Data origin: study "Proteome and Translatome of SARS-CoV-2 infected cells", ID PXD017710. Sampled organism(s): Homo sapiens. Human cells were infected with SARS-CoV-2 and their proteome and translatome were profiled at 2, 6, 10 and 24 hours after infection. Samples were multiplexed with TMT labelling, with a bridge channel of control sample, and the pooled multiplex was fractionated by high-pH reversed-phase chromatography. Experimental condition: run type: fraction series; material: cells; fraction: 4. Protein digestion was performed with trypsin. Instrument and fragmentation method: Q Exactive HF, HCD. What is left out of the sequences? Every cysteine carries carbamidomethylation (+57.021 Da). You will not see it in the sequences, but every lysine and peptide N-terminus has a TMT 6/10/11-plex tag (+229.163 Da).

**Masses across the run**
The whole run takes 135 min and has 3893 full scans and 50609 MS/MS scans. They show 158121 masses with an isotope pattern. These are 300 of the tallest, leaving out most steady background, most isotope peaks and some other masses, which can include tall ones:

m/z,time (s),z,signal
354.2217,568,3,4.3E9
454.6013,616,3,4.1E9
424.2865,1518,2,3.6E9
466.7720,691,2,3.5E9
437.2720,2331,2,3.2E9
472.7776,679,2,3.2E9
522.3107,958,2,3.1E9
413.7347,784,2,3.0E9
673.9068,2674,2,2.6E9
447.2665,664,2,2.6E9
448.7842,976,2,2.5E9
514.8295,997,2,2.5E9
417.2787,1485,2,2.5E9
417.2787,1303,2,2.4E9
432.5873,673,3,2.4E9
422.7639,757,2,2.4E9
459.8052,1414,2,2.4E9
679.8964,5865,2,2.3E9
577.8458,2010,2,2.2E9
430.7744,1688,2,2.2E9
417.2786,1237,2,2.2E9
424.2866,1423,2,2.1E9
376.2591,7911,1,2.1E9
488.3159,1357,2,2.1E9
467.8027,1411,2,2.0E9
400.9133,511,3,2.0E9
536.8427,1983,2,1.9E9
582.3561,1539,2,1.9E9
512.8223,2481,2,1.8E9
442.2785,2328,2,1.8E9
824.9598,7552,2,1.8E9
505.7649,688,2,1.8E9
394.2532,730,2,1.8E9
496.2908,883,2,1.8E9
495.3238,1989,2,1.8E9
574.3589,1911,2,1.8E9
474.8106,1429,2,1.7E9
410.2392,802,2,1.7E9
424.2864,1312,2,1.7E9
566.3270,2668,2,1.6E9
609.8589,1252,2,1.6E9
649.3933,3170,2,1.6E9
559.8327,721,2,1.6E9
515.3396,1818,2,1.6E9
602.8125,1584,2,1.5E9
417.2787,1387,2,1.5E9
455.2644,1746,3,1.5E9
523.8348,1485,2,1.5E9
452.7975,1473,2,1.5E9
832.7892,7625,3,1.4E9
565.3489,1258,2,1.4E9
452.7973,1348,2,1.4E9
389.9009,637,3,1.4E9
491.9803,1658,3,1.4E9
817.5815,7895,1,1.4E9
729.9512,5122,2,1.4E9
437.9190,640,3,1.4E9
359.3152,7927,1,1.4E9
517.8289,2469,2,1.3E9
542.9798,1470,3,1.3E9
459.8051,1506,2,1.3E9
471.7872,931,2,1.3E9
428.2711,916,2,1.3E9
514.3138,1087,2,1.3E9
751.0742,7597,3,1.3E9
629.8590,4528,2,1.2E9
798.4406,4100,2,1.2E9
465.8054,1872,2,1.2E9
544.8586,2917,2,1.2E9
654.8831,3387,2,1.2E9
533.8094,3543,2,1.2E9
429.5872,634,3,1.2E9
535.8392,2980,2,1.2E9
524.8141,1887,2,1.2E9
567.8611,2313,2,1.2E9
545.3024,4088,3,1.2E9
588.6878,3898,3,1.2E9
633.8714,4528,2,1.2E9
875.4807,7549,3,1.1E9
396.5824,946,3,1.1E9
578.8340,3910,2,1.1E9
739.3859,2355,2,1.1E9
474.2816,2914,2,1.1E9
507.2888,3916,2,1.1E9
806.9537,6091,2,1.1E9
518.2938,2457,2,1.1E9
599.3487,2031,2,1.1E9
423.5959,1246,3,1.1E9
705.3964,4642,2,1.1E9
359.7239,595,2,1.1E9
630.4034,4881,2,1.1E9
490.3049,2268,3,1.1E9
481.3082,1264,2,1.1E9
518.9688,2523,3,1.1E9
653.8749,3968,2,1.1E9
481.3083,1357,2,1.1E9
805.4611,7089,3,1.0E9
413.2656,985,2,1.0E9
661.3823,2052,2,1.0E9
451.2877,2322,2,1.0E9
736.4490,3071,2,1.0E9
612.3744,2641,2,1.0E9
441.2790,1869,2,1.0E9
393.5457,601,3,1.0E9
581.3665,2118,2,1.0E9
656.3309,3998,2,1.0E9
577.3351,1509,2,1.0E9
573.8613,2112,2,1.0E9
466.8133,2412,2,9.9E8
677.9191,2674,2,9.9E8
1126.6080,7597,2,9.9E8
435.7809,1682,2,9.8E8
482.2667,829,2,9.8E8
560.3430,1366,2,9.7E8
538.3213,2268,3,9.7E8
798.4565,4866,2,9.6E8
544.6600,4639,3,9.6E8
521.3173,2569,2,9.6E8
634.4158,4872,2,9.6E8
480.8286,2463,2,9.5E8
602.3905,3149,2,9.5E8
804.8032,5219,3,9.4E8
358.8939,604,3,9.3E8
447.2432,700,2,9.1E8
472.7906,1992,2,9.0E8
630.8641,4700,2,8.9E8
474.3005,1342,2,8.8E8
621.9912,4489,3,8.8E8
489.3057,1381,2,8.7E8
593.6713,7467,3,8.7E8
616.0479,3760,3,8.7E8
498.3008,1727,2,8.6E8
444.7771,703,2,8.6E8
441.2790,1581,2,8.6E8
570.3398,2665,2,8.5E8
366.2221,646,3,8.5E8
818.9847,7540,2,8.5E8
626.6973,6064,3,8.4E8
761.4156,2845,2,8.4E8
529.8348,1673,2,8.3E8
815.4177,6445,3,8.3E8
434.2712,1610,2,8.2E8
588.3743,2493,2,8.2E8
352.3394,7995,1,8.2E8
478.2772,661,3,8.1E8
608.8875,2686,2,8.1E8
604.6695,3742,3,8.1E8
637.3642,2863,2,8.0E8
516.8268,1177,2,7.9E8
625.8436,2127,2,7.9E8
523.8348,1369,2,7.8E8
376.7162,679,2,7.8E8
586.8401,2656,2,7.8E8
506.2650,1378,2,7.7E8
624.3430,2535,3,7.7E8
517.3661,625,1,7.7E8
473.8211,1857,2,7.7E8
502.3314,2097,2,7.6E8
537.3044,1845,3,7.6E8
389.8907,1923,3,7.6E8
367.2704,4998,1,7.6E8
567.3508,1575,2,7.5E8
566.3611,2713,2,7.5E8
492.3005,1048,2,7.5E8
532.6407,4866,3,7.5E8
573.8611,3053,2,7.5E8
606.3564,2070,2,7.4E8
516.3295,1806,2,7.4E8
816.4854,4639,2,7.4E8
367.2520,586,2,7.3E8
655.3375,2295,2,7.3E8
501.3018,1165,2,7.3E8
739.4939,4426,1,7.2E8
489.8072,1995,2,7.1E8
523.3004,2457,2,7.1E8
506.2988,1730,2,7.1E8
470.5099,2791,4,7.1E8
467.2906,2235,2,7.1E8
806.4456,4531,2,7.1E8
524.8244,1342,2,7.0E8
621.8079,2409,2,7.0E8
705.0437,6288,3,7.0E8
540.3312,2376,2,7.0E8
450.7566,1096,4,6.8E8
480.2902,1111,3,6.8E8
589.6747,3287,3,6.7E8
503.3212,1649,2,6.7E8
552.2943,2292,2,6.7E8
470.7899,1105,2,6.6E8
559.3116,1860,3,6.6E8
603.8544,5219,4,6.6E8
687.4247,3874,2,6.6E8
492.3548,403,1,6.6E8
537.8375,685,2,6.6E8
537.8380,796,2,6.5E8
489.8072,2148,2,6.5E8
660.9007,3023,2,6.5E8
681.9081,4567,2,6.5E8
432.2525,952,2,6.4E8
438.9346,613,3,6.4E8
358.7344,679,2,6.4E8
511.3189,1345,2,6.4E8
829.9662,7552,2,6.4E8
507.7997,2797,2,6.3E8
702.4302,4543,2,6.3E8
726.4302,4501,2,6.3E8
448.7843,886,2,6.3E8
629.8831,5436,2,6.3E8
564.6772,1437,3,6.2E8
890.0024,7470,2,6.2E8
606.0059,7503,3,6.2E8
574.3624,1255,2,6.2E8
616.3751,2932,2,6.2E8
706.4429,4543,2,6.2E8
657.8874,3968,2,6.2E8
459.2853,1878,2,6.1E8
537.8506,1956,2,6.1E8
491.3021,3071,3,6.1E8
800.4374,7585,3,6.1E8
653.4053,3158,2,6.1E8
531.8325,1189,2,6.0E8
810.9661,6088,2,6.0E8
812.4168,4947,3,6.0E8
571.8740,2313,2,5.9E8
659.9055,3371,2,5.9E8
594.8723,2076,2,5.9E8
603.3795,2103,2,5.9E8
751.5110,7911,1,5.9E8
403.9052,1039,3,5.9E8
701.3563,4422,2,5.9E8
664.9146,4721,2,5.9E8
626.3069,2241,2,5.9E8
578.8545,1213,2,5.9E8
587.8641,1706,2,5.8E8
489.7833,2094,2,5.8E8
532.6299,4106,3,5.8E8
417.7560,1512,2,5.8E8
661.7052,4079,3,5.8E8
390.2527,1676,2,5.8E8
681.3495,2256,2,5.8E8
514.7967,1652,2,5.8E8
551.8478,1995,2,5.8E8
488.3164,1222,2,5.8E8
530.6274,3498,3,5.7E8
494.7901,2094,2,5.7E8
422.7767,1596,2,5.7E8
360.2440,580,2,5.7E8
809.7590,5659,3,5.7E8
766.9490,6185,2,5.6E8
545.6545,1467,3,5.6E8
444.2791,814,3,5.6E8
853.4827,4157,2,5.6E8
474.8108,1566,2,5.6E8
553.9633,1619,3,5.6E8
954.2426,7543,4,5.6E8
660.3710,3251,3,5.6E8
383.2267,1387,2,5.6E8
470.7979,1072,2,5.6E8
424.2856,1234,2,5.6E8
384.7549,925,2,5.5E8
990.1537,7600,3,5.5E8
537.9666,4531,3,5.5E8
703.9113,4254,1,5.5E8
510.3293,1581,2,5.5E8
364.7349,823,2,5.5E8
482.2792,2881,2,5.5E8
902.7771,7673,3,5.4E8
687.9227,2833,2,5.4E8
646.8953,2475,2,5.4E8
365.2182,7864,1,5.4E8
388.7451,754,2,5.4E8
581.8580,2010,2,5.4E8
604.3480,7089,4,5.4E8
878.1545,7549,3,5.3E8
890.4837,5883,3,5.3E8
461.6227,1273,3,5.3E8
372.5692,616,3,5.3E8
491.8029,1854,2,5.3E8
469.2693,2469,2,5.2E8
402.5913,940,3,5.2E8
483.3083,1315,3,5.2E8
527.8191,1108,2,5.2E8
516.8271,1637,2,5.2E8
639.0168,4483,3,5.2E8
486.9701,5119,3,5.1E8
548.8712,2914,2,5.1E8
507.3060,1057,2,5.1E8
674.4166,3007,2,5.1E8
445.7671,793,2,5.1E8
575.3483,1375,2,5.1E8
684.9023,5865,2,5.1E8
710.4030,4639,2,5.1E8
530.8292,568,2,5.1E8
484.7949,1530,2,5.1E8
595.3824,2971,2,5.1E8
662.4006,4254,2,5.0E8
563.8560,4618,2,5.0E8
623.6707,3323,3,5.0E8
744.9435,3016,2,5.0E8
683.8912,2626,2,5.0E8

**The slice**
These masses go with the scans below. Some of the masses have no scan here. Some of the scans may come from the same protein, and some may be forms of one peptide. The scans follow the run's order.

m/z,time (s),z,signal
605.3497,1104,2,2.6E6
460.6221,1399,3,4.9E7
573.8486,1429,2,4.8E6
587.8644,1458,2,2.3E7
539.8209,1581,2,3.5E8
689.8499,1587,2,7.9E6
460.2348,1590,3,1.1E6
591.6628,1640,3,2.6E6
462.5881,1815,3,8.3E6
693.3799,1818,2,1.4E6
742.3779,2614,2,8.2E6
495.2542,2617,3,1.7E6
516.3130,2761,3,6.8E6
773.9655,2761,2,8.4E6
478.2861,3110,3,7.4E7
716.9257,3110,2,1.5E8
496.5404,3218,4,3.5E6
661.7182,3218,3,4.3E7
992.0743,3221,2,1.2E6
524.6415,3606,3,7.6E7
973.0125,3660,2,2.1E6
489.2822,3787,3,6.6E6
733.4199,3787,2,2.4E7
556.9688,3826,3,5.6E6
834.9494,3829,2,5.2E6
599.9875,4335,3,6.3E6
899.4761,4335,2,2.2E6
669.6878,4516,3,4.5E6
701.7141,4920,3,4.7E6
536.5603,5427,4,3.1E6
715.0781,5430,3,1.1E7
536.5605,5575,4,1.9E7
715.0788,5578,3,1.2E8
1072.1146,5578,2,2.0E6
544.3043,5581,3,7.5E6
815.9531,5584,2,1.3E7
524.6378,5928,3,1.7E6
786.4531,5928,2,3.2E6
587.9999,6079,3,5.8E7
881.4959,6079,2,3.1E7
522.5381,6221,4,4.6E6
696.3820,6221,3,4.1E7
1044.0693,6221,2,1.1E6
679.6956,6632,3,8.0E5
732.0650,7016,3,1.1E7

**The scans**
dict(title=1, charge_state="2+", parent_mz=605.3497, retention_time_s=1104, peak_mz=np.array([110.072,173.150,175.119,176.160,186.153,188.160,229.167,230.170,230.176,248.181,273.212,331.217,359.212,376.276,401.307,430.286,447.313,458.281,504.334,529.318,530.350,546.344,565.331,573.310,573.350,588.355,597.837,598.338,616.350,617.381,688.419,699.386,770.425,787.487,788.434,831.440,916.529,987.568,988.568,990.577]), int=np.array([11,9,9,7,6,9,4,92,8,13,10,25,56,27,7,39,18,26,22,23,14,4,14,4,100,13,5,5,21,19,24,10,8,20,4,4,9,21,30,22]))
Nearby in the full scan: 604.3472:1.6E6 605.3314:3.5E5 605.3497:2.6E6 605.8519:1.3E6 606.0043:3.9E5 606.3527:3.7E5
Peak labels:
* 376.276 = y1 +K
* 447.313 = y2 +A
* 359.212 = b1 +E
* 458.281 = b2 +V
* 529.318 = b3 +A
* 616.350 = b4 +S
* 530.350 = y3-CH4SO
* 617.381 = y4-CH4SO
* 688.419 = y5-CH4SO
* 787.487 = y6-CH4SO
* 598.338 = b4-H2O
* 699.386 = b5-CH4SO
* 770.425 = b6-CH4SO
* 331.217 = a1
* 430.286 = a2
* 588.355 = a4
* 573.350 = p-CH4SO++
* 230.170 = cleaved tag
Sequence: EVASM[+15.9949]AK
Confidence in the match: 99%

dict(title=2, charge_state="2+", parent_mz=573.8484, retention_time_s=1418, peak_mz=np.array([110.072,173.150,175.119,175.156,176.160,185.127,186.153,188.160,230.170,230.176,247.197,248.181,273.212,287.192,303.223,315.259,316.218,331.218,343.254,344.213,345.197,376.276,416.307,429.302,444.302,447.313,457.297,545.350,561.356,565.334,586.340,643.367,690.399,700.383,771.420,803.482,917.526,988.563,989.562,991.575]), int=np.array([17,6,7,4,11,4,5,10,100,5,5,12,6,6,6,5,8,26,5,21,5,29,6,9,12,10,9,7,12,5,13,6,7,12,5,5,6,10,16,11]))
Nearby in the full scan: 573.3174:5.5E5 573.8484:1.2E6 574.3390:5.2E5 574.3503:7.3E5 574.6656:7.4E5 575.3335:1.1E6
Peak labels:
* 376.276 = y1 +K
* 447.313 = y2 +A
* 561.356 = y4 +GG
* 690.399 = y5 +E
* 803.482 = y6 +I
* 287.192 = b1 +G
* 344.213 = b2 +G
* 457.297 = b3 +I
* 586.340 = b4 +E
* 643.367 = b5 +G
* 700.383 = b6 +G
* 771.420 = b7 +A
* 316.218 = a2
* 429.302 = a3
* 565.334 = p-NH3++
* 230.170 = cleaved tag
Sequence: GGIEGGAK
Confidence in the match: 99%

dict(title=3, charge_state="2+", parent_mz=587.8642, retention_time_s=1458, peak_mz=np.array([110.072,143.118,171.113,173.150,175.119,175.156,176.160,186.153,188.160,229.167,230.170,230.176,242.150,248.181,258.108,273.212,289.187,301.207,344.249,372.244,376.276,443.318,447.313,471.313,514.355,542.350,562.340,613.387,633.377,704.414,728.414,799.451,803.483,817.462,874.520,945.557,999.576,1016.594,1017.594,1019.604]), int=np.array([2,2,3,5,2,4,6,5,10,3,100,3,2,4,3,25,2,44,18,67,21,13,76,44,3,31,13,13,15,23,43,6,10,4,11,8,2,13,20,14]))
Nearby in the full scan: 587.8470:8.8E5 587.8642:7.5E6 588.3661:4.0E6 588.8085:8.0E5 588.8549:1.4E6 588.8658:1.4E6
Peak labels:
* 376.276 = y1 +K
* 447.313 = y2 +A
* 562.340 = y3 +D
* 633.377 = y4 +A
* 704.414 = y5 +A
* 803.483 = y6 +V
* 874.520 = y7 +A
* 301.207 = b1 +A
* 372.244 = b2 +A
* 471.313 = b3 +V
* 542.350 = b4 +A
* 613.387 = b5 +A
* 728.414 = b6 +D
* 799.451 = b7 +A
* 273.212 = a1
* 344.249 = a2
* 443.318 = a3
* 514.355 = a4
* 143.118 = internal-AV-CO
* 171.113 = internal-AV
* 242.150 = internal-AVA
* 258.108 = internal-AAD
* 230.170 = cleaved tag
Sequence: AAVAADAK
Confidence in the match: 99%

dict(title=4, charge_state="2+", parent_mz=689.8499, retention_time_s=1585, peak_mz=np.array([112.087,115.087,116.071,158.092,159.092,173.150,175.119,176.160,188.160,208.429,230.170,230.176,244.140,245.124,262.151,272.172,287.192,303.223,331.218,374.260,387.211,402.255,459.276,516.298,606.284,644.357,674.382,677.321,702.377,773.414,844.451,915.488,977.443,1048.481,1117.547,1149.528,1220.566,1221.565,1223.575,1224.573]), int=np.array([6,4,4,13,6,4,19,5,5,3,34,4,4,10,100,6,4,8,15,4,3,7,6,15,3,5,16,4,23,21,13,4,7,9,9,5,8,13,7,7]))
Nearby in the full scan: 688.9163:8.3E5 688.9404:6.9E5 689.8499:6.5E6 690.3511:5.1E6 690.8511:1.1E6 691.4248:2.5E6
Peak labels:
* 175.119 = y1 +R
* 262.151 = y2 +S
* 606.284 = y6
* 677.321 = y7 +A
* 977.443 = y10 +GGW
* 1048.481 = y11 +A
* 331.218 = b1 +T
* 402.255 = b2 +A
* 459.276 = b3 +G
* 516.298 = b4 +G
* 702.377 = b5 +W
* 773.414 = b6 +A
* 844.451 = b7 +A
* 915.488 = b8 +A
* 1117.547 = b10 +SD
* 158.092 = y1-NH3
* 244.140 = y2-H2O
* 245.124 = y2-NH3
* 303.223 = a1
* 374.260 = a2
* 674.382 = a5
* 112.087 = Imm-R-NH3
* 159.092 = Imm-W
* 230.170 = cleaved tag
Sequence: TAGGWAAASDSR
Confidence in the match: 99%

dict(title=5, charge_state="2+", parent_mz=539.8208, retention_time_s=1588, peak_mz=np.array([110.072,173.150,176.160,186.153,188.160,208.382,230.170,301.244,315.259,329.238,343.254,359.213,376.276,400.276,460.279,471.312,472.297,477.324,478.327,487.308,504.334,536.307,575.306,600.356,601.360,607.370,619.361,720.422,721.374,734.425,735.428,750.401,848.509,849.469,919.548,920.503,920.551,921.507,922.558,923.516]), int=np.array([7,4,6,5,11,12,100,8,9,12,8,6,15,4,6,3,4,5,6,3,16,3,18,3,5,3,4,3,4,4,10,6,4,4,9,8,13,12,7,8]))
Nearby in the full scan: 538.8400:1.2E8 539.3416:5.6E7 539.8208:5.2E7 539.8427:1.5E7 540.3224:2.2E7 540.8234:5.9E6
Peak labels: nothing assigned
Sequence: unassigned

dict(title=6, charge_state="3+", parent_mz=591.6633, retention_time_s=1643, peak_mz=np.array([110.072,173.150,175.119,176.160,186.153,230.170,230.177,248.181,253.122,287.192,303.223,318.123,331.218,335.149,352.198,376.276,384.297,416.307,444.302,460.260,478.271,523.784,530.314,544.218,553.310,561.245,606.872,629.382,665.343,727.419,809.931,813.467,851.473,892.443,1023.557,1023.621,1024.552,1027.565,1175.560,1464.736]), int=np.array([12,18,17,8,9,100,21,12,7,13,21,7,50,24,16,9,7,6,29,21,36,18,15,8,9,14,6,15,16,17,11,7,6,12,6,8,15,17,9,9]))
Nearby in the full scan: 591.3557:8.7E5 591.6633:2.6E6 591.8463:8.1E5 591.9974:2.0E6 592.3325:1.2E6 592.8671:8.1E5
Peak labels:
* 175.119 = y1 +R
* 335.149 = y2 +C
* 561.245 = y4 +PE
* 523.784 = y6++ +QK
* 665.343 = y9++ +PAD
* 331.218 = b1 +T
* 444.302 = b2 +L
* 727.419 = b5 +PAD
* 606.872 = b7++ +QK
* 318.123 = y2-NH3
* 544.218 = y4-NH3
* 303.223 = a1
* 416.307 = a2
* 230.170 = cleaved tag
Sequence: TLPADQKPECR
Confidence in the match: 99%

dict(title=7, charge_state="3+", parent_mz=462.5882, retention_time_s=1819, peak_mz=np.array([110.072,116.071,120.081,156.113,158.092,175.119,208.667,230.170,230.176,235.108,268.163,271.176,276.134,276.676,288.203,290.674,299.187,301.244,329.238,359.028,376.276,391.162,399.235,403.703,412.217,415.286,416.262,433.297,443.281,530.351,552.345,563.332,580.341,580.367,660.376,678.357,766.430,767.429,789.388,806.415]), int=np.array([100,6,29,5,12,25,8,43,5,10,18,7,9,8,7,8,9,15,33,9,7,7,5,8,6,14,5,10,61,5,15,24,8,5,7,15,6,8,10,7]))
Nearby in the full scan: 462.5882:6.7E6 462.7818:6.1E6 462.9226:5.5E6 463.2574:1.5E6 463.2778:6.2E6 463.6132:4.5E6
Peak labels:
* 175.119 = y1 +R
* 288.203 = y2 +L
* 416.262 = y3 +Q
* 563.332 = y4 +F
* 678.357 = y5 +D
* 806.415 = y6 +Q
* 329.238 = b1 +V
* 443.281 = b2 +N
* 580.341 = b3 +H
* 290.674 = b3++
* 412.217 = b5++ +QD
* 158.092 = y1-NH3
* 271.176 = y2-NH3
* 399.235 = y3-NH3
* 789.388 = y6-NH3
* 301.244 = a1
* 415.286 = a2
* 552.345 = a3
* 276.134 = internal-FQ
* 391.162 = internal-QDF
* 110.072 = Imm-H
* 120.081 = Imm-F
* 230.170 = cleaved tag
Sequence: VNHQDFQLR
Confidence in the match: 99%

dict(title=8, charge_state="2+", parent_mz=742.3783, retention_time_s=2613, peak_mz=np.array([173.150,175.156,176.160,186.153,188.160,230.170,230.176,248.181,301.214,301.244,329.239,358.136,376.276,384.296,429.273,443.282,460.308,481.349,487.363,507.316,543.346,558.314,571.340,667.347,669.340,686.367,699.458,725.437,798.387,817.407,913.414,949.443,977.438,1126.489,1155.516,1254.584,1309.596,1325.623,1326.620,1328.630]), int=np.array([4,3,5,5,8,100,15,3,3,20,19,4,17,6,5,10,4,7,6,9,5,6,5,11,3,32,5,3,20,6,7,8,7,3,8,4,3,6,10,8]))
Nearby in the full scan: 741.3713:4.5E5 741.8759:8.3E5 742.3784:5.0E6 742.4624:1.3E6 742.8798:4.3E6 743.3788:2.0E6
Peak labels:
* 376.276 = y1 +K
* 507.316 = y2 +M
* 667.347 = y3 +C
* 798.387 = y4 +M
* 913.414 = y5 +D
* 1155.516 = y7 +NQ
* 329.239 = b1 +V
* 443.282 = b2 +N
* 571.340 = b3 +Q
* 686.367 = b4 +D
* 817.407 = b5 +M
* 977.438 = b6 +C
* 669.340 = b4-NH3
* 301.244 = a1
* 543.346 = a3
* 949.443 = a6
* 358.136 = internal-NQD
* 230.170 = cleaved tag
Sequence: VNQDMCMK
Confidence in the match: 99%

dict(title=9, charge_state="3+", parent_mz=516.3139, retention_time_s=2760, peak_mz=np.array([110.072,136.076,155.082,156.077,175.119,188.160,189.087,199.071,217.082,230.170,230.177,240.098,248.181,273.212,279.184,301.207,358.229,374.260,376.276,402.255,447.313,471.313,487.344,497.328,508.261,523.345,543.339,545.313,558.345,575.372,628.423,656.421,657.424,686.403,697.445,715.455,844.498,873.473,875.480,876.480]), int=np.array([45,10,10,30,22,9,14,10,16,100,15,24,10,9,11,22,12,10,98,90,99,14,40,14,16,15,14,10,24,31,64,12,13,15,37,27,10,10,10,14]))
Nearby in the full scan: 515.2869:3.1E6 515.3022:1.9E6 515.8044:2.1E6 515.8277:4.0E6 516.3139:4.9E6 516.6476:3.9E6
Peak labels:
* 376.276 = y1 +K
* 447.313 = y2 +A
* 575.372 = y3 +Q
* 301.207 = b1 +A
* 402.255 = b2 +T
* 628.423 = b4 +II
* 715.455 = b5 +S
* 844.498 = b6 +E
* 558.345 = y3-NH3
* 686.403 = y4-NH3
* 497.328 = b3-H2O
* 697.445 = b5-H2O
* 273.212 = a1
* 374.260 = a2
* 487.344 = a3
* 189.087 = internal-SE-CO
* 199.071 = internal-SE-H2O
* 217.082 = internal-SE
* 230.170 = cleaved tag
Sequence: ATIISEQQAK
Confidence in the match: 99%

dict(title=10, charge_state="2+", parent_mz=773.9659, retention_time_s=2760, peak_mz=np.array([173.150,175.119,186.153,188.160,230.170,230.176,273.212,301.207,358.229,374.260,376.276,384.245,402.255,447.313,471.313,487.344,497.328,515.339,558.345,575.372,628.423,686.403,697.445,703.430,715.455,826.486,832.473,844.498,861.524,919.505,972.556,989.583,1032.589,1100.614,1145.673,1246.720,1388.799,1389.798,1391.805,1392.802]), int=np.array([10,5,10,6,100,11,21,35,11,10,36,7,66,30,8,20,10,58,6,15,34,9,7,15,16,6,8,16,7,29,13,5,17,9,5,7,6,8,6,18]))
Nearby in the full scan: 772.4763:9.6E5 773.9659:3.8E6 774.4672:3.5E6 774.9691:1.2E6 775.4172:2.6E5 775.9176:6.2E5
The same neutral mass as scan 9, at another charge and at about the same time. Recurring here: that scan's b1, b2, b4, b5, b6, y1, y2 and y3.
Peak labels:
* 376.276 = y1 +K
* 447.313 = y2 +A
* 575.372 = y3 +Q
* 703.430 = y4 +Q
* 832.473 = y5 +E
* 919.505 = y6 +S
* 1032.589 = y7 +I
* 1145.673 = y8 +I
* 1246.720 = y9 +T
* 301.207 = b1 +A
* 402.255 = b2 +T
* 515.339 = b3 +I
* 628.423 = b4 +I
* 715.455 = b5 +S
* 844.498 = b6 +E
* 972.556 = b7 +Q
* 1100.614 = b8 +Q
* 558.345 = y3-NH3
* 686.403 = y4-NH3
* 384.245 = b2-H2O
* 497.328 = b3-H2O
* 697.445 = b5-H2O
* 826.486 = b6-H2O
* 273.212 = a1
* 374.260 = a2
* 487.344 = a3
* 230.170 = cleaved tag
Sequence: ATIISEQQAK
Confidence in the match: 99%

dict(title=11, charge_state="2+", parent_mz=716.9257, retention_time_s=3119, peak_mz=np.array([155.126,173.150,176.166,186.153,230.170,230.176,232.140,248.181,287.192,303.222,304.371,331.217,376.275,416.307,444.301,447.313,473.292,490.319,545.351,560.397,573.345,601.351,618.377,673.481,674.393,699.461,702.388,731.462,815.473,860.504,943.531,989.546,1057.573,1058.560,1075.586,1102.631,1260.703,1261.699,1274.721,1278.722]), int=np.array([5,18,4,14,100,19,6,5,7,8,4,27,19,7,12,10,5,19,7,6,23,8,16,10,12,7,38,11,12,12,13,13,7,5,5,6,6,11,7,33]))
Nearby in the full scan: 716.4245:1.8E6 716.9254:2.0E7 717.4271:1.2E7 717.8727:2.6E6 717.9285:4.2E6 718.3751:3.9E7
Peak labels:
* 376.275 = y1 +K
* 490.319 = y2 +N
* 618.377 = y3 +Q
* 731.462 = y4 +L
* 860.504 = y5 +E
* 989.546 = y6 +E
* 1102.631 = y7 +I
* 331.217 = b1 +T
* 444.301 = b2 +I
* 573.345 = b3 +E
* 702.388 = b4 +E
* 815.473 = b5 +L
* 943.531 = b6 +Q
* 1057.573 = b7 +N
* 473.292 = y2-NH3
* 601.351 = y3-NH3
* 303.222 = a1
* 416.307 = a2
* 545.351 = a3
* 674.393 = a4
* 230.170 = cleaved tag
Sequence: TIEELQNK
Confidence in the match: 99%

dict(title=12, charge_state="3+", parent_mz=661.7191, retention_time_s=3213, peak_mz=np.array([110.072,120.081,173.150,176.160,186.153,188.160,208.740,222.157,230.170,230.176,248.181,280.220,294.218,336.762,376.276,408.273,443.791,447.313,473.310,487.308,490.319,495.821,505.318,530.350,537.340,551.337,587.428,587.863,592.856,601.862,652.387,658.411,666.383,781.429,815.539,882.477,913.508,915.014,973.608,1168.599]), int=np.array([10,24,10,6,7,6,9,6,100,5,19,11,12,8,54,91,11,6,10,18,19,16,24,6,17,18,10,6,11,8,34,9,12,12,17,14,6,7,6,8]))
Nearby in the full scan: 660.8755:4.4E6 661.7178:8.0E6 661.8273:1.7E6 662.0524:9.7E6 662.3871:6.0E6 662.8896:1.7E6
Peak labels:
* 376.276 = y1 +K
* 505.318 = y2 +E
* 652.387 = y3 +F
* 781.429 = y4 +E
* 882.477 = y5 +T
* 1168.599 = y8 +ASQ
* 587.428 = b1 +K
* 294.218 = b1++
* 815.539 = b3 +ID
* 408.273 = b3++
* 443.791 = b4++ +A
* 973.608 = b5 +S
* 487.308 = b5++
* 551.337 = b6++ +Q
* 601.862 = b7++ +T
* 666.383 = b8++ +E
* 592.856 = b7-H2O++
* 120.081 = Imm-F
* 230.170 = cleaved tag
Sequence: KIDASQTEFEK
Confidence in the match: 99%

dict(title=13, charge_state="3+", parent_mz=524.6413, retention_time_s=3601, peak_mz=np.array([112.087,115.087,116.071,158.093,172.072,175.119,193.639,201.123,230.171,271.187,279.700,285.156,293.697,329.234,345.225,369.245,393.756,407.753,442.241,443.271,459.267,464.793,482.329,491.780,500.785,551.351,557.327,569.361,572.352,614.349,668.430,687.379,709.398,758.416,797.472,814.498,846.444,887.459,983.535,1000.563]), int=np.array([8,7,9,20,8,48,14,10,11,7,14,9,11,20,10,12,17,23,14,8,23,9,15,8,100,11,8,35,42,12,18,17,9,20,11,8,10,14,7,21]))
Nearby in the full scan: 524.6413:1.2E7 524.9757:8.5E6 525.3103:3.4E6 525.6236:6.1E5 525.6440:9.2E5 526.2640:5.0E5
Peak labels:
* 175.119 = y1 +R
* 345.225 = y3 +GL
* 459.267 = y4 +N
* 572.352 = y5 +I
* 687.379 = y6 +D
* 758.416 = y7 +A
* 887.459 = y8 +E
* 193.639 = b1++ +R
* 293.697 = b3++ +LS
* 814.498 = b5 +VE
* 407.753 = b5++
* 443.271 = b6++ +A
* 1000.563 = b7 +D
* 500.785 = b7++
* 557.327 = b8++ +I
* 614.349 = b9++ +N
* 158.093 = y1-NH3
* 442.241 = y4-NH3
* 482.329 = b2-NH3
* 569.361 = b3-NH3
* 668.430 = b4-NH3
* 797.472 = b5-NH3
* 983.535 = b7-NH3
* 491.780 = b7-H2O++
* 172.072 = internal-NG
* 201.123 = internal-LS
* 285.156 = internal-ING
* 112.087 = Imm-R-NH3
* 230.171 = cleaved tag
Sequence: RLSVEADINGLR
Confidence in the match: 99%

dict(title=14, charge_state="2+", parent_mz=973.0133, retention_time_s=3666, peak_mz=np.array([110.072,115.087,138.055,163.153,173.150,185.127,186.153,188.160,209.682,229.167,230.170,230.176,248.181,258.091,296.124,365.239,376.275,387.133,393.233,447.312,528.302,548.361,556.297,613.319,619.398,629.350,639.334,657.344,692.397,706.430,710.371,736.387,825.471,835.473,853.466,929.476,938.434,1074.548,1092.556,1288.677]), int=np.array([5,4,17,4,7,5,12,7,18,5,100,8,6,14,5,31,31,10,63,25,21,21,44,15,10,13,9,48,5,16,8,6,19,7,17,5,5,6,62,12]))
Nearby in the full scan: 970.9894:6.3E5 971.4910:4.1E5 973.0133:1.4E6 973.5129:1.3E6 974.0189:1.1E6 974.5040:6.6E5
Peak labels:
* 376.275 = y1 +K
* 447.312 = y2 +A
* 548.361 = y3 +T
* 619.398 = y4 +A
* 706.430 = y5 +S
* 835.473 = y6 +E
* 1092.556 = y8 +PC
* 1288.677 = y10 +PV
* 393.233 = b1 +Y
* 556.297 = b2 +Y
* 657.344 = b3 +T
* 853.466 = b5 +PV
* 1074.548 = y8-H2O
* 639.334 = b3-H2O
* 736.387 = b4-H2O
* 365.239 = a1
* 528.302 = a2
* 629.350 = a3
* 825.471 = a5
* 258.091 = internal-PC
* 387.133 = internal-PCE
* 230.170 = cleaved tag
Sequence: YYTPVPCESATAK
Confidence in the match: 99%

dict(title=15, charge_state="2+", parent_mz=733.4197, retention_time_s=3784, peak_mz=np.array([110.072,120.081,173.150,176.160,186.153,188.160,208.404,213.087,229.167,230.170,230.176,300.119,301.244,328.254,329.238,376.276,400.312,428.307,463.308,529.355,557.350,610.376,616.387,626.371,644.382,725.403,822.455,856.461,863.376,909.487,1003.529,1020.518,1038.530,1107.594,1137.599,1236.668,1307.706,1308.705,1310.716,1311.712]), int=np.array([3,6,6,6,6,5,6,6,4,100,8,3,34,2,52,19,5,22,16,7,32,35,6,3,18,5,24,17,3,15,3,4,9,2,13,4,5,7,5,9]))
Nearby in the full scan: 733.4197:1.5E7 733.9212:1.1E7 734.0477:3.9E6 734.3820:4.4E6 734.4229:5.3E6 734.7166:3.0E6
Peak labels:
* 376.276 = y1 +K
* 463.308 = y2 +S
* 610.376 = y3 +F
* 725.403 = y4 +D
* 822.455 = y5 +P
* 909.487 = y6 +S
* 1038.530 = y7 +E
* 1137.599 = y8 +V
* 329.238 = b1 +V
* 428.307 = b2 +V
* 557.350 = b3 +E
* 644.382 = b4 +S
* 856.461 = b6 +PD
* 1003.529 = b7 +F
* 1020.518 = y7-H2O
* 626.371 = b4-H2O
* 301.244 = a1
* 400.312 = a2
* 529.355 = a3
* 616.387 = a4
* 213.087 = internal-PD
* 300.119 = internal-SPD
* 120.081 = Imm-F
* 230.170 = cleaved tag
Sequence: VVESPDFSK
Confidence in the match: 99%

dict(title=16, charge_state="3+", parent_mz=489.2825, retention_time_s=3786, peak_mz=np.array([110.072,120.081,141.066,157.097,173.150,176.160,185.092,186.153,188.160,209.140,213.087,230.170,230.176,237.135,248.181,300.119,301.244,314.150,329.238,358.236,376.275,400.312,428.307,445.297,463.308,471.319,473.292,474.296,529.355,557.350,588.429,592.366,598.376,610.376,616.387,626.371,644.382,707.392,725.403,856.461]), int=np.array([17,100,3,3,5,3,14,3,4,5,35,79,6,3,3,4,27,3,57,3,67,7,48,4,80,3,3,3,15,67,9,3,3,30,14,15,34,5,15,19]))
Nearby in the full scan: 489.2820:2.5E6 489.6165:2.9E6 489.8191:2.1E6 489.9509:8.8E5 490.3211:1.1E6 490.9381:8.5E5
Same neutral mass as scan 15, at another charge and at about the same time. The peaks in common include that scan's b2, b3, b4, b6, y1, y2, y3 and y4.
Peak labels:
* 376.275 = y1 +K
* 463.308 = y2 +S
* 610.376 = y3 +F
* 725.403 = y4 +D
* 329.238 = b1 +V
* 428.307 = b2 +V
* 557.350 = b3 +E
* 644.382 = b4 +S
* 856.461 = b6 +PD
* 445.297 = y2-H2O
* 592.366 = y3-H2O
* 707.392 = y4-H2O
* 626.371 = b4-H2O
* 301.244 = a1
* 400.312 = a2
* 529.355 = a3
* 616.387 = a4
* 157.097 = internal-SP-CO
* 185.092 = internal-SP
* 213.087 = internal-PD
* 300.119 = internal-SPD
* 120.081 = Imm-F
* 230.170 = cleaved tag
Sequence: VVESPDFSK
Confidence in the match: 99%

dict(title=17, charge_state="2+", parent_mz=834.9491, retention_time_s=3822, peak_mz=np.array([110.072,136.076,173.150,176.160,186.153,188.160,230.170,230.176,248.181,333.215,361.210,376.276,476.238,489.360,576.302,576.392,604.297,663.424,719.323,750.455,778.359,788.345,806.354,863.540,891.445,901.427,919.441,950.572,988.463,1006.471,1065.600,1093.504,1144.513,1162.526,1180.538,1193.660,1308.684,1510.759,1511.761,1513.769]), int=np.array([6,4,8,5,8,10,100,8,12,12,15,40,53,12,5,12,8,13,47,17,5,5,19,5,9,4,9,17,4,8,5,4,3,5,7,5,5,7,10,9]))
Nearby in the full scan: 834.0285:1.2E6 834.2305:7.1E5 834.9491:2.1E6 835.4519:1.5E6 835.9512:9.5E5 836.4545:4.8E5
Peak labels:
* 376.276 = y1 +K
* 489.360 = y2 +L
* 576.392 = y3 +S
* 663.424 = y4 +S
* 750.455 = y5 +S
* 863.540 = y6 +L
* 950.572 = y7 +S
* 1065.600 = y8 +D
* 1193.660 = y9 +Q
* 1308.684 = y10 +D
* 361.210 = b1 +M
* 476.238 = b2 +D
* 604.297 = b3 +Q
* 719.323 = b4 +D
* 806.354 = b5 +S
* 919.441 = b6 +L
* 1006.471 = b7 +S
* 1093.504 = b8 +S
* 1180.538 = b9 +S
* 788.345 = b5-H2O
* 901.427 = b6-H2O
* 988.463 = b7-H2O
* 1162.526 = b9-H2O
* 333.215 = a1
* 576.302 = a3
* 778.359 = a5
* 891.445 = a6
* 230.170 = cleaved tag
Sequence: MDQDSLSSSLK
Confidence in the match: 99%

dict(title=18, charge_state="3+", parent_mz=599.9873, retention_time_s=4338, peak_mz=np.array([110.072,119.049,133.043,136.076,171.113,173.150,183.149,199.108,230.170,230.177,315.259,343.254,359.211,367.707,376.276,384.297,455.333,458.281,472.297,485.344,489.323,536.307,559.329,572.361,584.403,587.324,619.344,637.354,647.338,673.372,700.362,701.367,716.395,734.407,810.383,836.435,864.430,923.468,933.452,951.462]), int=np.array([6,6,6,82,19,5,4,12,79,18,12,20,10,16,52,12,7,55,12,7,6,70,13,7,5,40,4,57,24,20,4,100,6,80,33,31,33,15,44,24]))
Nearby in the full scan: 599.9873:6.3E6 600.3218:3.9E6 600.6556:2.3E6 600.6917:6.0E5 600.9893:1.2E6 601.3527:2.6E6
Peak labels:
* 376.276 = y1 +K
* 536.307 = y2 +C
* 637.354 = y3 +T
* 734.407 = y4 +P
* 367.707 = y4++
* 343.254 = b1 +I
* 458.281 = b2 +D
* 587.324 = b3 +E
* 701.367 = b4 +N
* 864.430 = b5 +Y
* 951.462 = b6 +S
* 619.344 = y3-H2O
* 716.395 = y4-H2O
* 933.452 = b6-H2O
* 315.259 = a1
* 559.329 = a3
* 673.372 = a4
* 836.435 = a5
* 923.468 = a6
* 171.113 = internal-PT-CO
* 199.108 = internal-PT
* 133.043 = Imm-C(cam)
* 136.076 = Imm-Y
* 230.170 = cleaved tag
Sequence: IDENYSLPTCK
Confidence in the match: 99%

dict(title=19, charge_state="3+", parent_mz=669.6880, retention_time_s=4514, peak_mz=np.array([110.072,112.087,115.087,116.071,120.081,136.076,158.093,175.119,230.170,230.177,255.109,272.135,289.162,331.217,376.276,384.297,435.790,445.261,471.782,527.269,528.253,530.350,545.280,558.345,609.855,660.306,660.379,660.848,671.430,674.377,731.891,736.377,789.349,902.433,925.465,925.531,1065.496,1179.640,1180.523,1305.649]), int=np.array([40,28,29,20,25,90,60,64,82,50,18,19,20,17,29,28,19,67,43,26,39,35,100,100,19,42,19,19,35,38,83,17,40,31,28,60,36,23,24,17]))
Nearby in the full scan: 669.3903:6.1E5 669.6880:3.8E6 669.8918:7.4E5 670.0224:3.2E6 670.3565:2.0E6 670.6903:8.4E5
Peak labels:
* 175.119 = y1 +R
* 289.162 = y3 +GG
* 545.280 = y5 +QQ
* 660.306 = y6 +D
* 789.349 = y7 +E
* 902.433 = y8 +L
* 1065.496 = y9 +Y
* 1180.523 = y10 +D
* 331.217 = b1 +T
* 445.261 = b2 +N
* 558.345 = b3 +I
* 671.430 = b4 +I
* 471.782 = b6++ +RD
* 609.855 = b8++ +YL
* 674.377 = b9++ +E
* 731.891 = b10++ +D
* 158.093 = y1-NH3
* 272.135 = y3-NH3
* 528.253 = y5-NH3
* 925.531 = b6-NH3
* 530.350 = a3
* 112.087 = Imm-R-NH3
* 136.076 = Imm-Y
* 230.170 = cleaved tag
Sequence: TNIIRDYLEDQQGGR
Confidence in the match: 99%

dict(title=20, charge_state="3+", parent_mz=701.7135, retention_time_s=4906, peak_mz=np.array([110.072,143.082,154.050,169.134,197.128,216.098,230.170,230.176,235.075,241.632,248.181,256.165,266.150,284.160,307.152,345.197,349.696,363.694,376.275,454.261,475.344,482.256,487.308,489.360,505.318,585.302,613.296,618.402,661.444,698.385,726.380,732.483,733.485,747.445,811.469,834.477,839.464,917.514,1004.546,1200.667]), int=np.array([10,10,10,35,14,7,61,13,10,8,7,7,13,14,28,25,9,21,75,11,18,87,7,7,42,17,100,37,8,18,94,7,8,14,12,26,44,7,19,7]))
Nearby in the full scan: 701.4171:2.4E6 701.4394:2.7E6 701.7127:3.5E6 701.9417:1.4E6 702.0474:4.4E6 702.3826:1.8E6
Peak labels:
* 376.275 = y1 +K
* 505.318 = y2 +E
* 618.402 = y3 +L
* 747.445 = y4 +E
* 834.477 = y5 +S
* 345.197 = b1 +D
* 482.256 = b2 +H
* 241.632 = b2++
* 613.296 = b3 +M
* 307.152 = b3++
* 726.380 = b4 +L
* 363.694 = b4++
* 839.464 = b5 +I
* 487.308 = y2-H2O
* 917.514 = y6-CH4SO
* 1004.546 = y7-CH4SO
* 1200.667 = y9-CH4SO
* 454.261 = a2
* 585.302 = a3
* 698.385 = a4
* 811.469 = a5
* 169.134 = internal-PV-CO
* 197.128 = internal-PV
* 235.075 = internal-SM[+15.9949]
* 266.150 = internal-PVS-H2O
* 284.160 = internal-PVS
* 110.072 = Imm-H
* 230.170 = cleaved tag
Sequence: DHMLIPVSM[+15.9949]SELEK
Confidence in the match: 99%

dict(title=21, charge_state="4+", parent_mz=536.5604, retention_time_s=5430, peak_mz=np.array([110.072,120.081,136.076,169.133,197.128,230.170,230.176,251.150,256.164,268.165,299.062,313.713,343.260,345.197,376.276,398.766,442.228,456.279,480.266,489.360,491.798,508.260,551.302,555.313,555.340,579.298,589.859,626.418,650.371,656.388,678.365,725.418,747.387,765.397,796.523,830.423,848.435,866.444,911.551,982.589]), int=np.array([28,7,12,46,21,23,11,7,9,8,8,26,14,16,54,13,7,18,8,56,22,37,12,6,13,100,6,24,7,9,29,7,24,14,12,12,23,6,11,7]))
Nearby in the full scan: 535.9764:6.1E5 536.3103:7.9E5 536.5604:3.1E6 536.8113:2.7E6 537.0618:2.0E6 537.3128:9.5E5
Peak labels:
* 376.276 = y1 +K
* 489.360 = y2 +L
* 626.418 = y3 +H
* 313.713 = y3++
* 796.523 = y5 +GL
* 398.766 = y5++
* 911.551 = y6 +D
* 456.279 = y6++
* 982.589 = y7 +A
* 491.798 = y7++
* 589.859 = y9++ +PV
* 345.197 = b1 +D
* 508.260 = b2 +Y
* 579.298 = b3 +A
* 678.365 = b4 +V
* 765.397 = b5 +S
* 866.444 = b6 +T
* 747.387 = b5-H2O
* 848.435 = b6-H2O
* 480.266 = a2
* 551.302 = a3
* 650.371 = a4
* 169.133 = internal-VP-CO
* 197.128 = internal-VP
* 251.150 = internal-LH
* 268.165 = internal-PVA
* 110.072 = Imm-H
* 136.076 = Imm-Y
* 230.170 = cleaved tag
Sequence: DYAVSTVPVADGLHLK
Confidence in the match: 99%

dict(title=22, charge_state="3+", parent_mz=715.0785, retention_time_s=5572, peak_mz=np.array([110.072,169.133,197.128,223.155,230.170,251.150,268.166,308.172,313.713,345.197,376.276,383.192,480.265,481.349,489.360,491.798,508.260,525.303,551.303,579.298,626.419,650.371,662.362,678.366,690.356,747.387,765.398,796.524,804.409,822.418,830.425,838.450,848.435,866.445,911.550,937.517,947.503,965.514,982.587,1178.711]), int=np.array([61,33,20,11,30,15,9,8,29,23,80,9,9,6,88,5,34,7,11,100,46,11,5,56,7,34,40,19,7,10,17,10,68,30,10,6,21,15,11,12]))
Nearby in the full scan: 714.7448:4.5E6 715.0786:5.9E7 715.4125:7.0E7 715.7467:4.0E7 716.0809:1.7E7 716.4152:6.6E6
The same neutral mass as scan 21, at another charge, but 2 min later. Shared peaks include that scan's y1, y2, y3, y3++, y5, y6, y7 and y7++.
Peak labels:
* 376.276 = y1 +K
* 489.360 = y2 +L
* 626.419 = y3 +H
* 313.713 = y3++
* 796.524 = y5 +GL
* 911.550 = y6 +D
* 982.587 = y7 +A
* 491.798 = y7++
* 1178.711 = y9 +PV
* 345.197 = b1 +D
* 508.260 = b2 +Y
* 579.298 = b3 +A
* 678.366 = b4 +V
* 765.398 = b5 +S
* 866.445 = b6 +T
* 965.514 = b7 +V
* 747.387 = b5-H2O
* 848.435 = b6-H2O
* 947.503 = b7-H2O
* 480.265 = a2
* 551.303 = a3
* 650.371 = a4
* 838.450 = a6
* 937.517 = a7
* 169.133 = internal-VP-CO
* 197.128 = internal-VP
* 223.155 = internal-LH-CO
* 251.150 = internal-LH
* 268.166 = internal-PVA
* 308.172 = internal-GLH
* 383.192 = internal-PVAD
* 110.072 = Imm-H
* 230.170 = cleaved tag
Sequence: DYAVSTVPVADGLHLK
Confidence in the match: 99%

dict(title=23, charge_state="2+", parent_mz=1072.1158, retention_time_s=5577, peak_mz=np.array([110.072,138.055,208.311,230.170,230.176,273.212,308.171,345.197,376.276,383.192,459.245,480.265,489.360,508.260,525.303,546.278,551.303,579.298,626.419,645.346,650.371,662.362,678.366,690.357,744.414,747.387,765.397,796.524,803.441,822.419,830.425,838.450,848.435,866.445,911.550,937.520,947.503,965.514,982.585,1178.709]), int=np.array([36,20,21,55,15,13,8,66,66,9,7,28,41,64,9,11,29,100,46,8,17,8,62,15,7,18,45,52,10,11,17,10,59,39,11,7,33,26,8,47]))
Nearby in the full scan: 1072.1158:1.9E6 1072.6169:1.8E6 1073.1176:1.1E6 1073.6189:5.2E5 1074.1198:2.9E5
Same neutral mass as scan 22, at another charge and at about the same time. The peaks in common include that scan's b7, y1, y2, y3, y5, y6, y7 and y9.
Peak labels:
* 376.276 = y1 +K
* 489.360 = y2 +L
* 626.419 = y3 +H
* 796.524 = y5 +GL
* 911.550 = y6 +D
* 982.585 = y7 +A
* 1178.709 = y9 +PV
* 345.197 = b1 +D
* 508.260 = b2 +Y
* 579.298 = b3 +A
* 678.366 = b4 +V
* 765.397 = b5 +S
* 866.445 = b6 +T
* 965.514 = b7 +V
* 747.387 = b5-H2O
* 848.435 = b6-H2O
* 947.503 = b7-H2O
* 480.265 = a2
* 551.303 = a3
* 650.371 = a4
* 838.450 = a6
* 937.520 = a7
* 308.171 = internal-GLH
* 383.192 = internal-PVAD
* 110.072 = Imm-H
* 230.170 = cleaved tag
Sequence: DYAVSTVPVADGLHLK
Confidence in the match: 99%

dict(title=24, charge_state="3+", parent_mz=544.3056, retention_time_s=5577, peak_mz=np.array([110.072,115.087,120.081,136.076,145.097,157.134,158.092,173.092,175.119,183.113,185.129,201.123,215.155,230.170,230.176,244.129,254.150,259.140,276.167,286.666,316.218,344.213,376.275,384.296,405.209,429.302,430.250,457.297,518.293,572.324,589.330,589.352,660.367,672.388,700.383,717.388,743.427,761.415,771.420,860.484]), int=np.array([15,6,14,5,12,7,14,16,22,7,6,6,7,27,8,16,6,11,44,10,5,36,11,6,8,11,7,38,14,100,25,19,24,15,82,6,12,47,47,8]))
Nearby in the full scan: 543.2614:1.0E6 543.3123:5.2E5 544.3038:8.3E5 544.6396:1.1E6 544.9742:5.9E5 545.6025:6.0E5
Peak labels:
* 175.119 = y1 +R
* 276.167 = y2 +T
* 405.209 = y3 +E
* 518.293 = y4 +L
* 589.330 = y5 +A
* 660.367 = y6 +A
* 761.415 = y7 +T
* 860.484 = y8 +V
* 344.213 = b1 +N
* 457.297 = b2 +I
* 572.324 = b3 +D
* 700.383 = b4 +Q
* 771.420 = b5 +A
* 158.092 = y1-NH3
* 259.140 = y2-NH3
* 316.218 = a1
* 429.302 = a2
* 672.388 = a4
* 743.427 = a5
* 145.097 = internal-TA-CO
* 157.134 = internal-AL-CO
* 173.092 = internal-TA
* 183.113 = internal-VT-H2O
* 185.129 = internal-AL
* 201.123 = internal-VT
* 244.129 = internal-TAA
* 230.170 = cleaved tag
Sequence: NIDQAVTAALETR
Confidence in the match: 99%

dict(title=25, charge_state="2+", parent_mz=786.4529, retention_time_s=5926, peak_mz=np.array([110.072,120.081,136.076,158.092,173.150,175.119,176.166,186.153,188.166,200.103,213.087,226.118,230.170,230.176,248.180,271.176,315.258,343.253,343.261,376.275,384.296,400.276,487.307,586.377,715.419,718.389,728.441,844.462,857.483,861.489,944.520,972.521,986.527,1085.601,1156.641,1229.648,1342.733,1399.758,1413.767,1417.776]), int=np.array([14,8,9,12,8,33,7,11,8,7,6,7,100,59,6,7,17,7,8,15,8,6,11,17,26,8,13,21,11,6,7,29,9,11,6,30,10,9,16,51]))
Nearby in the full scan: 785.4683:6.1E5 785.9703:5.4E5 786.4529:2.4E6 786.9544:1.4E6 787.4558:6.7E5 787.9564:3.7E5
Peak labels:
* 175.119 = y1 +R
* 728.441 = y6
* 857.483 = y7 +E
* 986.527 = y8 +E
* 1229.648 = y11 +GSV
* 343.253 = b1 +I
* 400.276 = b2 +G
* 487.307 = b3 +S
* 586.377 = b4 +V
* 715.419 = b5 +E
* 844.462 = b6 +E
* 972.521 = b7 +Q
* 1085.601 = b8 +L
* 1156.641 = b9 +A
* 158.092 = y1-NH3
* 271.176 = y2-NH3
* 315.258 = a1
* 944.520 = a7
* 200.103 = internal-AQ
* 230.170 = cleaved tag
Sequence: IGSVEEQLAQLR
Confidence in the match: 99%

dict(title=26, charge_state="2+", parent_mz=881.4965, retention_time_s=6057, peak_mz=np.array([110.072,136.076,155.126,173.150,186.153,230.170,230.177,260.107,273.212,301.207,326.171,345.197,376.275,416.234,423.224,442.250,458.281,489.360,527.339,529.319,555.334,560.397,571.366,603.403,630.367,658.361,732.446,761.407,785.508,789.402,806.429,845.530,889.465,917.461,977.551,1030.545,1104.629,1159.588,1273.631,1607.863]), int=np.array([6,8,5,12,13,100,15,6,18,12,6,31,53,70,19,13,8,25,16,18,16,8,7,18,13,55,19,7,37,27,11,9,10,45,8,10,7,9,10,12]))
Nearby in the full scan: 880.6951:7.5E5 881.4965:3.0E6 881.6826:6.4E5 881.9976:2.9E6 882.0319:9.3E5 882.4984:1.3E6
Peak labels:
* 376.275 = y1 +K
* 489.360 = y2 +L
* 603.403 = y3 +N
* 732.446 = y4 +E
* 845.530 = y5 +I
* 1104.629 = y7 +MQ
* 301.207 = b1 +A
* 416.234 = b2 +D
* 529.319 = b3 +L
* 658.361 = b4 +E
* 789.402 = b5 +M
* 917.461 = b6 +Q
* 1030.545 = b7 +I
* 1159.588 = b8 +E
* 1273.631 = b9 +N
* 273.212 = a1
* 630.367 = a4
* 761.407 = a5
* 889.465 = a6
* 260.107 = internal-MQ
* 230.170 = cleaved tag
Sequence: ADLEMQIENLK
Confidence in the match: 99%

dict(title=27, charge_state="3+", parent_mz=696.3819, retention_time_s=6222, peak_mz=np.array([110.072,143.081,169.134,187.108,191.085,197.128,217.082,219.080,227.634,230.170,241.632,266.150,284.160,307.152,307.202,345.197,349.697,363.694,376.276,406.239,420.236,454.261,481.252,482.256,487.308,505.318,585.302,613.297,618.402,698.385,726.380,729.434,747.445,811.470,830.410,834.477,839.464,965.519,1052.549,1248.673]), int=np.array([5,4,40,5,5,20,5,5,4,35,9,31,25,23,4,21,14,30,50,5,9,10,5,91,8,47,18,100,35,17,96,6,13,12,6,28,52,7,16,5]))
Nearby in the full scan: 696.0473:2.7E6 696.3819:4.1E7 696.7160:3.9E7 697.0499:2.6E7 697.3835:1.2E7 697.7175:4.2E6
Against scan 20, the neutral mass is about 15.99 Da lighter. Recurring here: scan 20's b4, b4++, b5, y1, y2, y3, y4 and y5.
Peak labels:
* 376.276 = y1 +K
* 505.318 = y2 +E
* 618.402 = y3 +L
* 747.445 = y4 +E
* 834.477 = y5 +S
* 965.519 = y6 +M
* 1052.549 = y7 +S
* 1248.673 = y9 +PV
* 345.197 = b1 +D
* 482.256 = b2 +H
* 241.632 = b2++
* 613.297 = b3 +M
* 307.152 = b3++
* 726.380 = b4 +L
* 363.694 = b4++
* 839.464 = b5 +I
* 420.236 = b5++
* 487.308 = y2-H2O
* 729.434 = y4-H2O
* 454.261 = a2
* 585.302 = a3
* 698.385 = a4
* 811.470 = a5
* 169.134 = internal-PV-CO
* 187.108 = internal-VS
* 191.085 = internal-SM-CO
* 197.128 = internal-PV
* 217.082 = internal-SE
* 219.080 = internal-SM
* 266.150 = internal-PVS-H2O
* 284.160 = internal-PVS
* 110.072 = Imm-H
* 230.170 = cleaved tag
Sequence: DHMLIPVSMSELEK
Confidence in the match: 99%

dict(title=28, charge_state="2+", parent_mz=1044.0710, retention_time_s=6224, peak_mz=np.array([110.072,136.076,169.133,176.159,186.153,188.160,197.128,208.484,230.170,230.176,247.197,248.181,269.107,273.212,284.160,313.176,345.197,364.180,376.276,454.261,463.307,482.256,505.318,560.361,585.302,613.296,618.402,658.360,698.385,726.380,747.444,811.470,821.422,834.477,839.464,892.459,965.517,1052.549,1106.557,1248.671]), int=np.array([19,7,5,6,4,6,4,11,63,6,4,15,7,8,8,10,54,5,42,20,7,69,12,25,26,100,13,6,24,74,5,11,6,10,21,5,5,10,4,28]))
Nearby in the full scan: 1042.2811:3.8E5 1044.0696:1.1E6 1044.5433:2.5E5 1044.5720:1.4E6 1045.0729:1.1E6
The same neutral mass as scan 27, in a different charge state and at about the same time. Shared peaks include scan 27's y1, y2, y3, y4, y5, y6, y7 and y9.
Peak labels:
* 376.276 = y1 +K
* 505.318 = y2 +E
* 618.402 = y3 +L
* 747.444 = y4 +E
* 834.477 = y5 +S
* 965.517 = y6 +M
* 1052.549 = y7 +S
* 1248.671 = y9 +PV
* 345.197 = b1 +D
* 482.256 = b2 +H
* 613.296 = b3 +M
* 726.380 = b4 +L
* 839.464 = b5 +I
* 454.261 = a2
* 585.302 = a3
* 698.385 = a4
* 811.470 = a5
* 169.133 = internal-PV-CO
* 197.128 = internal-PV
* 269.107 = internal-HM
* 284.160 = internal-PVS
* 110.072 = Imm-H
* 230.170 = cleaved tag
Sequence: DHMLIPVSMSELEK
Confidence in the match: 99%

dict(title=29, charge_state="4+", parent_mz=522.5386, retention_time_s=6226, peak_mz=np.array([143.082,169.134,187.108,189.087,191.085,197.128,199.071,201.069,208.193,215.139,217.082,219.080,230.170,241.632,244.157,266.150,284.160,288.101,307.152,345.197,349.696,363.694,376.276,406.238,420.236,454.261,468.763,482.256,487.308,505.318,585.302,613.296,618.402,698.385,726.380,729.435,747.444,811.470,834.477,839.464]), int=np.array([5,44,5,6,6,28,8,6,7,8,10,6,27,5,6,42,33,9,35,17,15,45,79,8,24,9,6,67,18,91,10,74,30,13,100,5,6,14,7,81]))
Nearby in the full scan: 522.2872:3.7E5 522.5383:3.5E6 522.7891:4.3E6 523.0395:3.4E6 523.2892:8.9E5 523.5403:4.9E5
The same neutral mass as scan 27, in a different charge state and at about the same time. Shared peaks include that scan's b4++, b5, b5++, y1, y2, y3, y4 and y5.
Peak labels:
* 376.276 = y1 +K
* 505.318 = y2 +E
* 618.402 = y3 +L
* 747.444 = y4 +E
* 834.477 = y5 +S
* 345.197 = b1 +D
* 482.256 = b2 +H
* 241.632 = b2++
* 613.296 = b3 +M
* 307.152 = b3++
* 726.380 = b4 +L
* 363.694 = b4++
* 839.464 = b5 +I
* 420.236 = b5++
* 468.763 = b6++ +P
* 487.308 = y2-H2O
* 244.157 = y2-H2O++
* 729.435 = y4-H2O
* 454.261 = a2
* 585.302 = a3
* 698.385 = a4
* 811.470 = a5
* 169.134 = internal-PV-CO
* 187.108 = internal-VS
* 189.087 = internal-SE-CO
* 191.085 = internal-SM-CO
* 197.128 = internal-PV
* 199.071 = internal-SE-H2O
* 201.069 = internal-SM-H2O
* 217.082 = internal-SE
* 219.080 = internal-SM
* 266.150 = internal-PVS-H2O
* 284.160 = internal-PVS
* 230.170 = cleaved tag
Sequence: DHMLIPVSMSELEK
Confidence in the match: 99%

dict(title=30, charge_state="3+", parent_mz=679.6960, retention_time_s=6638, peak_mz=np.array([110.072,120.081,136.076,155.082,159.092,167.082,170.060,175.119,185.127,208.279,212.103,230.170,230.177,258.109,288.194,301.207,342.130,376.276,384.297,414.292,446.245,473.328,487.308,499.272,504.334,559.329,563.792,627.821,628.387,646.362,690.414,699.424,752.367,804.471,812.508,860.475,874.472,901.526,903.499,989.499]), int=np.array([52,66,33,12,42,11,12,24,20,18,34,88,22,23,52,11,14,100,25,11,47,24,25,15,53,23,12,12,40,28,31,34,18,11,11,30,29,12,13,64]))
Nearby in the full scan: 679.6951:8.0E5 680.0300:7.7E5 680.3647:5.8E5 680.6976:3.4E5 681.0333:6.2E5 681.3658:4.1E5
Peak labels:
* 376.276 = y1 +K
* 504.334 = y2 +Q
* 690.414 = y3 +W
* 446.245 = b2 +TD
* 559.329 = b3 +I
* 646.362 = b4 +S
* 874.472 = b6 +LD
* 989.499 = b7 +D
* 487.308 = y2-NH3
* 212.103 = internal-PN
* 120.081 = Imm-F
* 159.092 = Imm-W
* 230.170 = cleaved tag
Sequence: TDISLDDPNFWQK
Confidence in the match: 99%

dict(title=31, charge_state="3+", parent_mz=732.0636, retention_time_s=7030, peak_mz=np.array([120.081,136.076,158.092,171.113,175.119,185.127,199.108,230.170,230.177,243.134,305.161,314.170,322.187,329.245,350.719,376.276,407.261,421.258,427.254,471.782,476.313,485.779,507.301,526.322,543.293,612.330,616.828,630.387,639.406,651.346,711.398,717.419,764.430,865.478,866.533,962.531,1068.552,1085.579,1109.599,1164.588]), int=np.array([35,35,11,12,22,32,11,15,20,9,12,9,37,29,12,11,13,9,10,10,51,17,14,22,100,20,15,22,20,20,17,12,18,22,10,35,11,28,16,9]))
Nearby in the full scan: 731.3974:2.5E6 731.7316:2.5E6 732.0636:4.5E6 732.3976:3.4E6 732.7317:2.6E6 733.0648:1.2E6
Peak labels:
* 175.119 = y1 +R
* 322.187 = y2 +F
* 651.346 = y5 +SLE
* 764.430 = y6 +I
* 865.478 = y7 +T
* 962.531 = y8 +P
* 1109.599 = y9 +F
* 421.258 = b5++
* 485.779 = b6++ +E
* 1085.579 = b7 +D
* 543.293 = b7++
* 616.828 = b8++ +F
* 158.092 = y1-NH3
* 305.161 = y2-NH3
* 612.330 = b3-NH3
* 711.398 = b4-NH3
* 1068.552 = b7-NH3
* 171.113 = internal-PT-CO
* 199.108 = internal-PT
* 243.134 = internal-LE
* 120.081 = Imm-F
* 230.170 = cleaved tag
Sequence: DRQVLEDFPTISLEFR
Confidence in the match: 99%

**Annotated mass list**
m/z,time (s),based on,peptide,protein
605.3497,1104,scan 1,EVASM[+15.9949]AK,BCKDHB
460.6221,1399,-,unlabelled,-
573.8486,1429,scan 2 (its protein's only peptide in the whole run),GGIEGGAK,C7orf25 (rests on one peptide)
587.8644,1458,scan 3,AAVAADAK,GGT1 (or a close relative)
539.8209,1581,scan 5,unlabelled,-
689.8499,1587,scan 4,TAGGWAAASDSR,GGT1 (or a close relative)
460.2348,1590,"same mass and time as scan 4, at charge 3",TAGGWAAASDSR,GGT1 (or a close relative)
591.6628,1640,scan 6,TLPADQKPECR,FTO
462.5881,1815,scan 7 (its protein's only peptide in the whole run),VNHQDFQLR,XPNPEP1 (rests on one peptide)
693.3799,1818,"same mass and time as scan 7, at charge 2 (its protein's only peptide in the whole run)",VNHQDFQLR,XPNPEP1 (rests on one peptide)
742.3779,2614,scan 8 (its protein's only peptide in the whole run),VNQDMCMK,CRYL1 (rests on one peptide)
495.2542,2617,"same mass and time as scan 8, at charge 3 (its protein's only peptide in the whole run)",VNQDMCMK,CRYL1 (rests on one peptide)
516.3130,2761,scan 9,ATIISEQQAK,STAT5B (or a close relative)
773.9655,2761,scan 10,ATIISEQQAK,STAT5B (or a close relative)
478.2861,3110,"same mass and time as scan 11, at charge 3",TIEELQNK,"KRT17 (or a close relative), a contaminant"
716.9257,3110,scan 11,TIEELQNK,"KRT17 (or a close relative), a contaminant"
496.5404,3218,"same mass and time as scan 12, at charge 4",KIDASQTEFEK,SEC31A
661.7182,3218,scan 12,KIDASQTEFEK,SEC31A
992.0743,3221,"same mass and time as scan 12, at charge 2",KIDASQTEFEK,SEC31A
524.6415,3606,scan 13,RLSVEADINGLR,"KRT17 (or a close relative), a contaminant"
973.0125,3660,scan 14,YYTPVPCESATAK,STAT5B
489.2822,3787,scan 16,VVESPDFSK,SEC23IP
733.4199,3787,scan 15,VVESPDFSK,SEC23IP
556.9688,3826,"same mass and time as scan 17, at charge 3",MDQDSLSSSLK,FDFT1
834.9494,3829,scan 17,MDQDSLSSSLK,FDFT1
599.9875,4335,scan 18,IDENYSLPTCK,SEC23IP
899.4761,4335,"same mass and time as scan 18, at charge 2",IDENYSLPTCK,SEC23IP
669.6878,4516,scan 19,TNIIRDYLEDQQGGR,FDFT1
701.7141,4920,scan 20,DHMLIPVSM[+15.9949]SELEK,DDAH1
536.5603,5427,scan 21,DYAVSTVPVADGLHLK,DDAH1
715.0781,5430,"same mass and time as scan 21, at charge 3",DYAVSTVPVADGLHLK,DDAH1
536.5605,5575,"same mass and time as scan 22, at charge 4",DYAVSTVPVADGLHLK,DDAH1
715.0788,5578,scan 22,DYAVSTVPVADGLHLK,DDAH1
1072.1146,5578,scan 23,DYAVSTVPVADGLHLK,DDAH1
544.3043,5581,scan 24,NIDQAVTAALETR,GGT1 (or a close relative)
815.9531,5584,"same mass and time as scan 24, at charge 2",NIDQAVTAALETR,GGT1 (or a close relative)
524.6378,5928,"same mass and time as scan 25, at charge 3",IGSVEEQLAQLR,"KRT17 (or a close relative), a contaminant"
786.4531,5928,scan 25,IGSVEEQLAQLR,"KRT17 (or a close relative), a contaminant"
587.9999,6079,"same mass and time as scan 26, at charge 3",ADLEMQIENLK,"KRT17 (or a close relative), a contaminant"
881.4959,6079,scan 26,ADLEMQIENLK,"KRT17 (or a close relative), a contaminant"
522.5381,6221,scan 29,DHMLIPVSMSELEK,DDAH1
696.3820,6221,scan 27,DHMLIPVSMSELEK,DDAH1
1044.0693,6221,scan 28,DHMLIPVSMSELEK,DDAH1
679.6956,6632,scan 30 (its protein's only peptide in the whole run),TDISLDDPNFWQK,CHD8 (or a close relative) (rests on one peptide)
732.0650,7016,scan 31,DRQVLEDFPTISLEFR,FDFT1

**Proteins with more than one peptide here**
- Scans 3, 4 and 24: 3 peptides of Glutathione hydrolase 1 proenzyme (GGT1, P19440). These scans cover residues 41-48, 518-530 and 550-561 of its 569 residues. Each could also come from a close relative.
- Scans 9, 10 and 14: 2 peptides of Signal transducer and activator of transcription 5B (STAT5B, P51692). These scans cover residues 371-380 and 682-694 of its 787 residues. 1 of the peptides could also come from a close relative.
- Scans 11, 13, 25 and 26: 4 peptides of Keratin, type I cytoskeletal 17 (KRT17, Q04695), a common contaminant. These scans cover residues 137-144, 180-191, 202-212 and 346-357 of its 432 residues. 1 of the peptides could also come from a close relative.
- Scans 15, 16 and 18: 2 peptides of SEC23-interacting protein (SEC23IP, Q9Y6Y8). These scans cover residues 805-815 and 923-931 of its 1000 residues.
- Scans 17, 19 and 31: 3 peptides of Squalene synthase (FDFT1, P37268). These scans cover residues 31-41, 118-133 and 214-228 of its 417 residues.
- Scans 20, 21, 22, 23, 27, 28 and 29: 2 peptides of N(G),N(G)-dimethylarginine dimethylaminohydrolase 1 (DDAH1, O94760). These scans cover residues 160-175 and 254-267 of its 285 residues.